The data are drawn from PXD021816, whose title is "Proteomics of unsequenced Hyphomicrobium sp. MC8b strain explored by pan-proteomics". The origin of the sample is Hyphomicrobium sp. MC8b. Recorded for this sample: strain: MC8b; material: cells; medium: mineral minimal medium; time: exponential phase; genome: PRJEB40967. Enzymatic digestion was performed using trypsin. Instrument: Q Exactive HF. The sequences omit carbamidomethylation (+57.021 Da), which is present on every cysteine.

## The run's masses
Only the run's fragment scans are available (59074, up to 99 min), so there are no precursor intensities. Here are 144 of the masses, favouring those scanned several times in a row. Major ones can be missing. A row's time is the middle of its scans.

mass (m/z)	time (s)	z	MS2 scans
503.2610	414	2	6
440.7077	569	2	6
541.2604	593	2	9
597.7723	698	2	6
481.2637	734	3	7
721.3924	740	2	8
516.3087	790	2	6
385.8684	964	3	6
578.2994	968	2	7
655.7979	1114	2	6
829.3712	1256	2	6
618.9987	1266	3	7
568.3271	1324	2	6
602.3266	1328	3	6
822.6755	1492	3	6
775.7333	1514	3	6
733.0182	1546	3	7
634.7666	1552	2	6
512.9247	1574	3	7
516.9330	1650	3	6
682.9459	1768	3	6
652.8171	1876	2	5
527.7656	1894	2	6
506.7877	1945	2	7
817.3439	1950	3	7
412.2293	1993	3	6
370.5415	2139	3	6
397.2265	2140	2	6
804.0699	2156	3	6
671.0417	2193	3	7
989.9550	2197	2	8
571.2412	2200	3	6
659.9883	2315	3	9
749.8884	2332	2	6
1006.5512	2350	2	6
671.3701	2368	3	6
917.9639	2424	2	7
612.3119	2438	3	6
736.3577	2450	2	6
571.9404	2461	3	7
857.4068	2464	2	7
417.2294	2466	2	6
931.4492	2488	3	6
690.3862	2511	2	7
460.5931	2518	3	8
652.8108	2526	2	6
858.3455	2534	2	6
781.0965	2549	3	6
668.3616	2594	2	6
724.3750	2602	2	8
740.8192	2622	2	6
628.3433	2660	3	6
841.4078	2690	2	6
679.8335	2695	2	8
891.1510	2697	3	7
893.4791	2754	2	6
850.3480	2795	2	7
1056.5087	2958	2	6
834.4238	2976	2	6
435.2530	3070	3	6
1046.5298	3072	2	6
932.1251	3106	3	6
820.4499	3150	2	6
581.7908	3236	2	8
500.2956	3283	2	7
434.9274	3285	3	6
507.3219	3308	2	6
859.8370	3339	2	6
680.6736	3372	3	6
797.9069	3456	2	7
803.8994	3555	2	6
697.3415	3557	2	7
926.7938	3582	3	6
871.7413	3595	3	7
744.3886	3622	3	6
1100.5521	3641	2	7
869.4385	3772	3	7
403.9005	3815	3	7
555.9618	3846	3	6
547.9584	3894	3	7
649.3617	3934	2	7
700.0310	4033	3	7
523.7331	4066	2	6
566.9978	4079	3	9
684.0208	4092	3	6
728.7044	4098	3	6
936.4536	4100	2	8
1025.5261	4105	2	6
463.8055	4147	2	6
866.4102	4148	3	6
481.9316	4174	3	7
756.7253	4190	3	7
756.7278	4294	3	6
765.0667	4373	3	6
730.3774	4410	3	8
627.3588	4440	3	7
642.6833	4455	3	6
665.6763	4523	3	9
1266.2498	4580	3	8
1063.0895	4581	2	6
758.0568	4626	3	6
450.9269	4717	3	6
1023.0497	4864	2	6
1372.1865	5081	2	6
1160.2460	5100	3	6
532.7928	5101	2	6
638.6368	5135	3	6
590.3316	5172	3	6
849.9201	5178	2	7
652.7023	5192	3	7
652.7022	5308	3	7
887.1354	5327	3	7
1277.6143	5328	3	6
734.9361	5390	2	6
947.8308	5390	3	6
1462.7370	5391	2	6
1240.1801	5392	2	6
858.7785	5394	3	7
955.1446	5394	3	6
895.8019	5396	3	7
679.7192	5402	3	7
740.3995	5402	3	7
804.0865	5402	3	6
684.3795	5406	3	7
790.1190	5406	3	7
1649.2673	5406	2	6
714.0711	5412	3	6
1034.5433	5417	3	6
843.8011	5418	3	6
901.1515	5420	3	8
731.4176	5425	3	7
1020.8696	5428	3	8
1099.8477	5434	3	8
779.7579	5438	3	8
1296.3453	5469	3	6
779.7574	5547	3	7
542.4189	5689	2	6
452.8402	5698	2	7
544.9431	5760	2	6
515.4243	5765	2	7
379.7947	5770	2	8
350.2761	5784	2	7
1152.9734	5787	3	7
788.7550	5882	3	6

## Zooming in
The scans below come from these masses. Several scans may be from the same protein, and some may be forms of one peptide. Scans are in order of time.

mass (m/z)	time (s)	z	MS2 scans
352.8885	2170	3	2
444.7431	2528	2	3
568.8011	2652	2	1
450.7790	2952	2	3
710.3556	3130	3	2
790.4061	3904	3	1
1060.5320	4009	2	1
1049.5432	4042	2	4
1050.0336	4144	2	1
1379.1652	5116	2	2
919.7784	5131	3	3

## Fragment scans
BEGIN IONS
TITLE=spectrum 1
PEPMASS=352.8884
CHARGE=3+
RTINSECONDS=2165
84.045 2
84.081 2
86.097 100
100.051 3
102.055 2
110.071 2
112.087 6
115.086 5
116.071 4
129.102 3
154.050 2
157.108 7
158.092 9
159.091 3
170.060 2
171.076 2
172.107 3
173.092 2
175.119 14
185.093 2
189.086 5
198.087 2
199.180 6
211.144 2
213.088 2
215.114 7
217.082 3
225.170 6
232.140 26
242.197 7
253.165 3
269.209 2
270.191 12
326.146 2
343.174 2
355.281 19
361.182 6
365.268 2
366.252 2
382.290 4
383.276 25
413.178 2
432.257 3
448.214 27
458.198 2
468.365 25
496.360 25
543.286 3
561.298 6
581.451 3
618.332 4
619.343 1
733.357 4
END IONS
Assigned peaks:
- 175.119: y1 +R
- 232.140: y2 +G
- 361.182: y3 +E
- 448.214: y4 +S
- 561.298: y5 +L
- 270.191: b2 +RI
- 383.276: b3 +I
- 496.360: b4 +L
- 157.108: y1-H2O
- 158.092: y1-NH3
- 215.114: y2-NH3
- 343.174: y3-H2O
- 543.286: y5-H2O
- 253.165: b2-NH3
- 365.268: b3-H2O
- 366.252: b3-NH3
- 242.197: a2
- 355.281: a3
- 468.365: a4
- 189.086: int. SE-CO
- 217.082: int. SE
- 84.045: imm(E-H2O)
- 86.097: imm(L/I)
- 102.055: imm(E)
- 112.087: imm(R-NH3)
Likeliest peptide: RIILLSEGR
Estimated probability: 0.99
Runners-up: none
Source protein: Adenosylhomocysteinase (ahcY, A0A1I7MV39, Hyphomicrobium facile)

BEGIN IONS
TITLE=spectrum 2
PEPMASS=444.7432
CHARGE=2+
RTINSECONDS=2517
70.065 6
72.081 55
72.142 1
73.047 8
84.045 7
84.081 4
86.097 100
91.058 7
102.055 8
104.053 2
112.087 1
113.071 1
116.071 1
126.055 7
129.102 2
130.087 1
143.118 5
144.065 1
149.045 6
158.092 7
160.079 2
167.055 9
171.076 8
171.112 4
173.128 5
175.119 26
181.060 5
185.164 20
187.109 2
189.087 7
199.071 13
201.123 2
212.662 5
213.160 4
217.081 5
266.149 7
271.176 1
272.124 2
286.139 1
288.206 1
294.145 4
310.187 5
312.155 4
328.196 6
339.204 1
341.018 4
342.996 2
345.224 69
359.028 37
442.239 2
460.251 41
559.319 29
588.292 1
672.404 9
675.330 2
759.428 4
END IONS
Assigned peaks:
- 175.119: y1 +R
- 345.224: y3 +GI
- 460.251: y4 +D
- 559.319: y5 +V
- 672.404: y6 +L
- 759.428: y7 +S
- 217.081: b2 +ES
- 158.092: y1-NH3
- 271.176: y2-NH3
- 328.196: y3-NH3
- 442.239: y4-H2O
- 199.071: b2-H2O
- 312.155: b3-H2O
- 102.055: a1
- 189.087: a2
- 143.118: int. GI-CO
- 171.112: int. GI
- 173.128: int. SL-CO
- 185.164: int. LV-CO
- 201.123: int. SL
- 213.160: int. LV
- 272.124: int. VDG
- 286.139: int. DGI
- 72.081: imm(V)
- 84.045: imm(E-H2O)
- 86.097: imm(L/I)
- 112.087: imm(R-NH3)
Likeliest peptide: ESLVDGIR
Estimated probability: 0.99
Runners-up: none
Source protein: Adenosylhomocysteinase (ahcY, A0A1I7MV39, Hyphomicrobium facile)

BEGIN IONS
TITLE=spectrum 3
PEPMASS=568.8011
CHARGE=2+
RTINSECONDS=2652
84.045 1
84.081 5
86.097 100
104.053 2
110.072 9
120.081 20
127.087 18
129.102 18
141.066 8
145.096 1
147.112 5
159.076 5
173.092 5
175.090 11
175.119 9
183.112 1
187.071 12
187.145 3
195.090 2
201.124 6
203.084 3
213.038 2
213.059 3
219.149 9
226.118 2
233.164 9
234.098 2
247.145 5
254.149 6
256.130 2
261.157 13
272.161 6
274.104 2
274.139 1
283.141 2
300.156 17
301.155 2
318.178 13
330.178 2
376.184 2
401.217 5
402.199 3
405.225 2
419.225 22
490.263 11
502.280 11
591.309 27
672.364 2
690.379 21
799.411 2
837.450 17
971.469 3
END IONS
Assigned peaks:
- 147.112: y1 +K
- 261.157: y2 +N
- 318.178: y3 +G
- 419.225: y4 +T
- 490.263: y5 +A
- 591.309: y6 +T
- 690.379: y7 +V
- 837.450: y8 +F
- 187.071: b2 +AD
- 300.156: b3 +I
- 129.102: y1-H2O
- 301.155: y3-NH3
- 401.217: y4-H2O
- 402.199: y4-NH3
- 672.364: y7-H2O
- 159.076: a2
- 272.161: a3
- 145.096: int. TA-CO
- 173.092: int. TA
- 183.112: int. VT-H2O
- 201.124: int. VT
- 219.149: int. FV-CO
- 247.145: int. FV
- 256.130: int. TAT-H2O
- 274.139: int. TAT
- 84.081: imm(K-NH3)
- 86.097: imm(L/I)
- 120.081: imm(F)
Likeliest peptide: ADIFVTATGNK
Estimated probability: 0.99
Runners-up: none
Source protein: Adenosylhomocysteinase (ahcY, A0A1I7MV39, Hyphomicrobium facile)

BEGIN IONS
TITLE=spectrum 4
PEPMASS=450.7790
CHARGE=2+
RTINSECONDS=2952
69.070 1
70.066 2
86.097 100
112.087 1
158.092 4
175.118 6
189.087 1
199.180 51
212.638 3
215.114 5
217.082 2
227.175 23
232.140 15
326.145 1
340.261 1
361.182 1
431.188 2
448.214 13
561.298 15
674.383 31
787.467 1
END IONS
Compared with scan 1, this peptide measures about 156.10 Da lighter. Recurring here: scan 1's y1, y2, y3, y4 and y5. Moved by the same mass: that scan's b3 to 227.175 (b2 here), b4 to 340.261 (b3 here).
Assigned peaks:
- 175.118: y1 +R
- 232.140: y2 +G
- 361.182: y3 +E
- 448.214: y4 +S
- 561.298: y5 +L
- 674.383: y6 +L
- 787.467: y7 +I
- 227.175: b2 +II
- 340.261: b3 +L
- 158.092: y1-NH3
- 215.114: y2-NH3
- 431.188: y4-NH3
- 199.180: a2
- 189.087: int. SE-CO
- 217.082: int. SE
- 86.097: imm(L/I)
- 112.087: imm(R-NH3)
Likeliest peptide: IILLSEGR
Estimated probability: 0.99
Runners-up: none
Source protein: Adenosylhomocysteinase (ahcY, A0A1I7MV39, Hyphomicrobium facile)

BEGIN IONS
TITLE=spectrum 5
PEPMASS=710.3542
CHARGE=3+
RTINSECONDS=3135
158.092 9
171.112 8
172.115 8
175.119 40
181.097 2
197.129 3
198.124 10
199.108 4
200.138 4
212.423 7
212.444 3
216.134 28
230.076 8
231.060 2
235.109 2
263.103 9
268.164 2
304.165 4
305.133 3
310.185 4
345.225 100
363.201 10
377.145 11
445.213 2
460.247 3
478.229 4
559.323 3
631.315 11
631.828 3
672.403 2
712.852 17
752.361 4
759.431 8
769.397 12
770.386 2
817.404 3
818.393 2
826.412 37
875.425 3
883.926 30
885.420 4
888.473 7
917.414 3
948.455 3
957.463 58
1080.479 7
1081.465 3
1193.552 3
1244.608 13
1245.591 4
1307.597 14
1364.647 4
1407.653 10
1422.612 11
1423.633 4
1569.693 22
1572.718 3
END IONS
Relative to scan 2, this peptide measures about 1240.57 Da heavier. The peaks in common include scan 2's y1, y3, y4, y5, y6 and y7.
Assigned peaks:
- 175.119: y1 +R
- 345.225: y3 +GI
- 460.247: y4 +D
- 559.323: y5 +V
- 672.403: y6 +L
- 759.431: y7 +S
- 888.473: y8 +E
- 631.315: y11 2+ +GCR
- 712.852: y12 2+ +Y
- 769.397: y13 2+ +L
- 826.412: y14 2+ +N
- 883.926: y15 2+ +D
- 957.463: y16 2+ +F
- 216.134: b2 +SK
- 363.201: b3 +F
- 478.229: b4 +D
- 158.092: y1-NH3
- 1244.608: y11-NH3
- 1407.653: y12-NH3
- 817.404: y14-H2O 2+
- 875.425: y15-NH3 2+
- 948.455: y16-H2O 2+
- 198.124: b2-H2O
- 199.108: b2-NH3
- 171.112: int. GI
- 230.076: int. DN
- 235.109: int. FD-CO
- 263.103: int. FD
- 377.145: int. FDN
Likeliest peptide: SKFDNLYGCRESLVDGIR
Estimated probability: 0.99
Runners-up: none
Source protein: Adenosylhomocysteinase (ahcY, A0A1I7MV39, Hyphomicrobium facile)

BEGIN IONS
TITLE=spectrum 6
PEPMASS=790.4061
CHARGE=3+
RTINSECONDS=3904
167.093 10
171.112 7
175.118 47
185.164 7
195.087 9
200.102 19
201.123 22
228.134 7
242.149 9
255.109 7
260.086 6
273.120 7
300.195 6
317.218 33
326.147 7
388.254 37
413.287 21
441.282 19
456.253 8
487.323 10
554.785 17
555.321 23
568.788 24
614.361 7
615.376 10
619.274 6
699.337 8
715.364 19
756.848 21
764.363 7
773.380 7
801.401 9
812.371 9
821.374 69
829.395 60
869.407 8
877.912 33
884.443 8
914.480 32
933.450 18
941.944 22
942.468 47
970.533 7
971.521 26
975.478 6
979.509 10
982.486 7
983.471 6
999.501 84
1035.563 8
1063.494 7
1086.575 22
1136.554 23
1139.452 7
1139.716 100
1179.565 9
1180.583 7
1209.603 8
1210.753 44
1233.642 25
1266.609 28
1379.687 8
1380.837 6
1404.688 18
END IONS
Assigned peaks:
- 317.218: y3 +GLK
- 388.254: y4 +A
- 487.323: y5 +V
- 615.376: y6 +Q
- 1086.575: y10
- 1233.642: y11 +F
- 456.253: b4
- 555.321: b5 +V
- 715.364: b6 +C
- 829.395: b7 +N
- 942.468: b8 +I
- 999.501: b9 +G
- 1136.554: b10 +H
- 568.788: b10 2+
- 756.848: b13 2+ +FDN
- 821.374: b14 2+ +E
- 877.912: b15 2+ +I
- 941.944: b16 2+ +Q
- 300.195: y3-NH3
- 255.109: b2-NH3
- 326.147: b3-NH3
- 812.371: b7-NH3
- 982.486: b9-NH3
- 1266.609: b11-NH3
- 869.407: b15-NH3 2+
- 801.401: a7
- 914.480: a8
- 167.093: int. GH-CO
- 171.112: int. IG
- 195.087: int. GH
- 228.134: int. NI
- 242.149: int. IQ
Likeliest peptide: DRAIVCNIGHFDNEIQVAGLK
Estimated probability: 0.99
Runners-up: none
Source protein: Adenosylhomocysteinase (ahcY, A0A1I7MV39, Hyphomicrobium facile)

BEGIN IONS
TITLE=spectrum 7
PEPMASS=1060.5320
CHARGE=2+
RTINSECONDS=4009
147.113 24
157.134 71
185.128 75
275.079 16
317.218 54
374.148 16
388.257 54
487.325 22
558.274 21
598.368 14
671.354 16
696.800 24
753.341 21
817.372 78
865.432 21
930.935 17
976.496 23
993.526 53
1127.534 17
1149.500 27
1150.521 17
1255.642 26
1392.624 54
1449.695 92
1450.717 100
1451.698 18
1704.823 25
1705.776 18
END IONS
Compared with scan 6, this peptide measures about 249.15 Da lighter. Shared peaks include scan 6's y3, y4 and y5. Shifted by that mass, divided by the ion's charge: that scan's b14 2+ to 696.800 (b12 2+ here), b15 2+ to 753.341 (b13 2+ here), b16 2+ to 817.372 (b14 2+ here).
Assigned peaks:
- 147.113: y1 +K
- 317.218: y3 +GL
- 388.257: y4 +A
- 487.325: y5 +V
- 993.526: y9
- 1255.642: y11 +FD
- 1449.695: y13 +GH
- 185.128: b2 +AI
- 558.274: b5 +VCN
- 671.354: b6 +I
- 865.432: b8 +GH
- 1127.534: b10 +FD
- 696.800: b12 2+ +NE[Cation:Na]
- 753.341: b13 2+ +I
- 817.372: b14 2+ +Q
- 930.935: b17 2+ +VAG
- 976.496: y9-NH3
- 157.134: a2
- 275.079: int. CN
- 374.148: int. VCN
Likeliest peptide: AIVCNIGHFDNEIQVAGLK, carrying a sodium ion in place of a proton (+21.982 Da) at an undetermined site
Estimated probability: 0.90
Runners-up: none
Source protein: Adenosylhomocysteinase (ahcY, A0A1I7MV39, Hyphomicrobium facile)

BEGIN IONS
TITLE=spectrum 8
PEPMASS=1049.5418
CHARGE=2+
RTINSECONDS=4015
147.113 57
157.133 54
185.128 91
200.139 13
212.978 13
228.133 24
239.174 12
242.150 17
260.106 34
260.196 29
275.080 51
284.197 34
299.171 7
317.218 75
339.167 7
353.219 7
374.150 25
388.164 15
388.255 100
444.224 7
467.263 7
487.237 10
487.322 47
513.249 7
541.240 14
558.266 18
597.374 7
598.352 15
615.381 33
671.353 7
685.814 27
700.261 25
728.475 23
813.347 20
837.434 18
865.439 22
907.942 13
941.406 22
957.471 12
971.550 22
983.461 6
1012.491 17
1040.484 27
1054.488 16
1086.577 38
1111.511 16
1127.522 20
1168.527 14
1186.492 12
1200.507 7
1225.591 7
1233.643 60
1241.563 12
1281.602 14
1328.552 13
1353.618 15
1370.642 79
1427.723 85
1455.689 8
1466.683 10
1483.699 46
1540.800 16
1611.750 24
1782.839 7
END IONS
Against scan 7, the neutral mass is about 21.98 Da lighter. Recurring here: that scan's b5, b6, b8, b10, y1, y3, y4 and y5. Shifted by that mass, divided by the ion's charge: that scan's b12 2+ to 685.814, y9 to 971.550, y11 to 1233.643, y13 to 1427.723.
Assigned peaks:
- 147.113: y1 +K
- 260.196: y2 +L
- 317.218: y3 +G
- 388.255: y4 +A
- 487.322: y5 +V
- 615.381: y6 +Q
- 728.475: y7 +I
- 971.550: y9 +NE
- 1086.577: y10 +D
- 1233.643: y11 +F
- 1427.723: y13 +GH
- 1540.800: y14 +I
- 907.942: y16 2+ +CN
- 957.471: y17 2+ +V
- 185.128: b2 +AI
- 284.197: b3 +V
- 444.224: b4 +C
- 558.266: b5 +N
- 671.353: b6 +I
- 865.439: b8 +GH
- 1012.491: b9 +F
- 1127.522: b10 +D
- 1241.563: b11 +N
- 685.814: b12 2+ +E
- 1483.699: b13 +I
- 1611.750: b14 +Q
- 598.352: y6-NH3
- 541.240: b5-NH3
- 1466.683: b13-NH3
- 157.133: a2
- 837.434: a8
- 200.139: int. NI-CO
- 228.133: int. NI
- 242.150: int. IQ
- 260.106: int. VC
- 275.080: int. CN
- 299.171: int. QVA
- 374.150: int. VCN
- 388.164: int. CNI
Likeliest peptide: AIVCNIGHFDNEIQVAGLK
Estimated probability: 0.99
Runners-up: none
Source protein: Adenosylhomocysteinase (ahcY, A0A1I7MV39, Hyphomicrobium facile)

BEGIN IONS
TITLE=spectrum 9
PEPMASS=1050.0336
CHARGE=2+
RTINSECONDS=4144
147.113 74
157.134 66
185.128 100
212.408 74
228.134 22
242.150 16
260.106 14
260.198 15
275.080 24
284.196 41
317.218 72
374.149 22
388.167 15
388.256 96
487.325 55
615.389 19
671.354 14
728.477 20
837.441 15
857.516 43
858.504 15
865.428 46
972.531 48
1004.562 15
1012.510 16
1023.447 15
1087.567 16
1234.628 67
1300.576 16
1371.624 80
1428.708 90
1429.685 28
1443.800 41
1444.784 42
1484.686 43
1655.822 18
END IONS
Relative to scan 8, the neutral mass is about 0.98 Da heavier. Recurring here: that scan's b9, y1, y2, y3, y4, y5, y6 and y7. Moved by the same mass: that scan's b13 to 1484.686, y9 to 972.531, y10 to 1087.567, y11 to 1234.628, y13 to 1428.708.
Assigned peaks:
- 147.113: y1 +K
- 260.198: y2 +L
- 317.218: y3 +G
- 388.256: y4 +A
- 487.325: y5 +V
- 615.389: y6 +Q
- 728.477: y7 +I
- 857.516: y8 +E
- 972.531: y9 +N[Deamidated]
- 1087.567: y10 +D
- 1234.628: y11 +F
- 1428.708: y13 +GH
- 1655.822: y15 +NI
- 185.128: b2 +AI
- 284.196: b3 +V
- 671.354: b6 +CNI
- 865.428: b8 +GH
- 1012.510: b9 +F
- 1371.624: b12 +DN[Deamidated]E
- 1484.686: b13 +I
- 157.134: a2
- 837.441: a8
- 228.134: int. NI
- 242.150: int. IQ
- 260.106: int. VC
- 275.080: int. CN
- 374.149: int. VCN
- 388.167: int. CNI
Likeliest peptide: AIVCNIGHFDN[Deamidated]EIQVAGLK
Estimated probability: 0.98
Runners-up: none
Source protein: Adenosylhomocysteinase (ahcY, A0A1I7MV39, Hyphomicrobium facile)

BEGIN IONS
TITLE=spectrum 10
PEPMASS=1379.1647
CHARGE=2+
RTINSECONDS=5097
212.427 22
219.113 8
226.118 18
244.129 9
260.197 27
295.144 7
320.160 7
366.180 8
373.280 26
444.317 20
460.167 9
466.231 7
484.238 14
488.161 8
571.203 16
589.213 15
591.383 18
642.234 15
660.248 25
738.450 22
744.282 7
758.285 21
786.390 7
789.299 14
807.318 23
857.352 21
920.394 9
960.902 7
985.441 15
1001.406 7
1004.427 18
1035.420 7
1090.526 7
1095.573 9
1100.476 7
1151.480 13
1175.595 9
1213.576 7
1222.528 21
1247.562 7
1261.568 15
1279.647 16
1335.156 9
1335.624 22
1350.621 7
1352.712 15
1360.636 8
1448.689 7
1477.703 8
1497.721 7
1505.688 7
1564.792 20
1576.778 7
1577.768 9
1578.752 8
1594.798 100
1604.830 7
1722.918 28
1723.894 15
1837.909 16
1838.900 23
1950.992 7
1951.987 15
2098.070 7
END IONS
Assigned peaks:
- 260.197: y2 +LK
- 373.280: y3 +L
- 444.317: y4 +A
- 591.383: y5 +F
- 738.450: y6 +F
- 1497.721: y13
- 1594.798: y14 +P
- 1722.918: y15 +K
- 1837.909: y16 +D
- 1950.992: y17 +L
- 2098.070: y18 +F
- 488.161: b5
- 589.213: b6 +T
- 660.248: b7 +A
- 807.318: b8 +F
- 920.394: b9 +L
- 1035.420: b10 +D
- 960.902: b18 2+
- 1576.778: y14-H2O
- 1577.768: y14-NH3
- 1335.156: y24-NH3 2+
- 571.203: b6-H2O
- 642.234: b7-H2O
- 789.299: b8-H2O
- 460.167: a5
- 219.113: int. AF
- 244.129: int. DK
- 295.144: int. FF
- 320.160: int. TAF
- 366.180: int. FFA
- 1838.900: y16 isotope
- 1951.987: y17 isotope
Likeliest peptide: AEN[Deamidated]GDTAFLDKPGSEEEEVFFALLK
Estimated probability: 0.90
Runners-up: none
Source protein: Adenosylhomocysteinase (ahcY, A0A1I7MV39, Hyphomicrobium facile)

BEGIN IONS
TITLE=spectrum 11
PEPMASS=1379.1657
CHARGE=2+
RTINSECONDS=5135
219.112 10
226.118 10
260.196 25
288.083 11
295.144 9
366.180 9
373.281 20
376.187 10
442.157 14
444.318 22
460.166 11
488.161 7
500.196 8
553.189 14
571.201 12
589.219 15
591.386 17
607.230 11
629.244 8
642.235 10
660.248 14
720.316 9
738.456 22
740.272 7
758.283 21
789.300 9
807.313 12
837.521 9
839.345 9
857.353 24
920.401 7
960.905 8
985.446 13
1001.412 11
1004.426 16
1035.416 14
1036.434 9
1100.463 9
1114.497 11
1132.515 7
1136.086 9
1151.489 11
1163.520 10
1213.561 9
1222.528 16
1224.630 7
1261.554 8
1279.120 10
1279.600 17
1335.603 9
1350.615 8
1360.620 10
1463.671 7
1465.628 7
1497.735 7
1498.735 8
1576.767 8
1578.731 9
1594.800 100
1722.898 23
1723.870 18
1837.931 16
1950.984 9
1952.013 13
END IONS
The same precursor as scan 10. The peaks in common include scan 10's y4, y5, y6, y13, y14, y15, y16 and y17.
Assigned peaks:
- 260.196: y2 +LK
- 373.281: y3 +L
- 444.318: y4 +A
- 591.386: y5 +F
- 738.456: y6 +F
- 837.521: y7 +V
- 1497.735: y13
- 1594.800: y14 +P
- 1722.898: y15 +K
- 1837.931: y16 +D
- 1950.984: y17 +L
- 1279.120: y23 2+
- 488.161: b5
- 660.248: b7 +TA
- 807.313: b8 +F
- 920.401: b9 +L
- 1035.416: b10 +D
- 1163.520: b11 +K
- 960.905: b18 2+
- 571.201: b6-H2O
- 642.235: b7-H2O
- 789.300: b8-H2O
- 460.166: a5
- 219.112: int. AF
- 288.083: int. N[Deamidated]GD
- 295.144: int. FF
- 366.180: int. FFA
- 376.187: int. FLD
- 500.196: int. PGSEE
- 629.244: int. PGSEEE
- 1498.735: y13 isotope
Likeliest peptide: AEN[Deamidated]GDTAFLDKPGSEEEEVFFALLK
Estimated probability: 0.95
Runners-up: none
Source protein: Adenosylhomocysteinase (ahcY, A0A1I7MV39, Hyphomicrobium facile)

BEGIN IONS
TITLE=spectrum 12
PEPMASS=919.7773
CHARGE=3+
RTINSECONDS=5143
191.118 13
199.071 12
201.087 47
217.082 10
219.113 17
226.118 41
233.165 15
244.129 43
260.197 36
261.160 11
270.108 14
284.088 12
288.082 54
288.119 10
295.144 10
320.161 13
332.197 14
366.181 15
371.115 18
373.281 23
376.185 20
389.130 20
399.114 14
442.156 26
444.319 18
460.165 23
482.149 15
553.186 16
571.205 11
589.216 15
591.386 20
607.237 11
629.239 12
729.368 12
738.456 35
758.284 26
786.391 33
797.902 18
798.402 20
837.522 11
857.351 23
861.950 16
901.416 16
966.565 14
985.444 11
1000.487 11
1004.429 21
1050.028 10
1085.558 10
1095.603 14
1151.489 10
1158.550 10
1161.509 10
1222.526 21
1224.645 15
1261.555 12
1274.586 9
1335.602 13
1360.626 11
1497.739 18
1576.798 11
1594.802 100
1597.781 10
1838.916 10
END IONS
The same neutral mass as scan 10, in a different charge state. Shared peaks include that scan's b6, y2, y3, y4, y5, y6, y13 and y14.
Assigned peaks:
- 260.197: y2 +LK
- 373.281: y3 +L
- 444.319: y4 +A
- 591.386: y5 +F
- 738.456: y6 +F
- 837.522: y7 +V
- 966.565: y8 +E
- 1095.603: y9 +E
- 1224.645: y10 +E
- 1497.739: y13 +GSE
- 1594.802: y14 +P
- 797.902: y14 2+
- 861.950: y15 2+ +K
- 201.087: b2 +AE
- 589.216: b6
- 1576.798: y14-H2O
- 571.205: b6-H2O
- 288.119: a3
- 288.082: int. N[Deamidated]GD
- 320.161: int. TAF
- 332.197: int. AFL
- 366.181: int. FFA
- 376.185: int. FLD
- 389.130: int. N[Deamidated]GDT
- 629.239: int. PGSEEE
- 798.402: y14 2+ isotope
Likeliest peptide: AEN[Deamidated]GDTAFLDKPGSEEEEVFFALLK
Estimated probability: 0.50
Runners-up: something unlisted (0.50)
Source protein: Adenosylhomocysteinase (ahcY, A0A1I7MV39, Hyphomicrobium facile), if the peptide is right

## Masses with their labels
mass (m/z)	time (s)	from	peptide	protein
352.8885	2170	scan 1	RIILLSEGR	ahcY
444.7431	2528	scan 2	ESLVDGIR	ahcY
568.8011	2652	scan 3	ADIFVTATGNK	ahcY
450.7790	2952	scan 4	IILLSEGR	ahcY
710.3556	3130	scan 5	SKFDNLYGCRESLVDGIR	ahcY
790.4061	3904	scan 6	DRAIVCNIGHFDNEIQVAGLK	ahcY
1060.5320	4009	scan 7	AIVCNIGHFDNEIQVAGLK with a sodium ion in place of a proton (+21.982 Da); the site is not settled	ahcY
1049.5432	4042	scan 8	AIVCNIGHFDNEIQVAGLK	ahcY
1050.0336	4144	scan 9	AIVCNIGHFDN[Deamidated]EIQVAGLK	ahcY
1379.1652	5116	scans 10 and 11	AEN[Deamidated]GDTAFLDKPGSEEEEVFFALLK	ahcY
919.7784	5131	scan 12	AEN[Deamidated]GDTAFLDKPGSEEEEVFFALLK (uncertain)	ahcY, if the peptide is right

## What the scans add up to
- Scans 1, 2, 3, 4, 5, 6, 7, 8, 9, 10 and 11: 8 peptides of Adenosylhomocysteinase (ahcY, A0A1I7MV39, Hyphomicrobium facile). These scans cover residues 147-171, 226-243, 308-318, 331-351 and 372-380 of its 469 residues. Scan 12 may belong here too.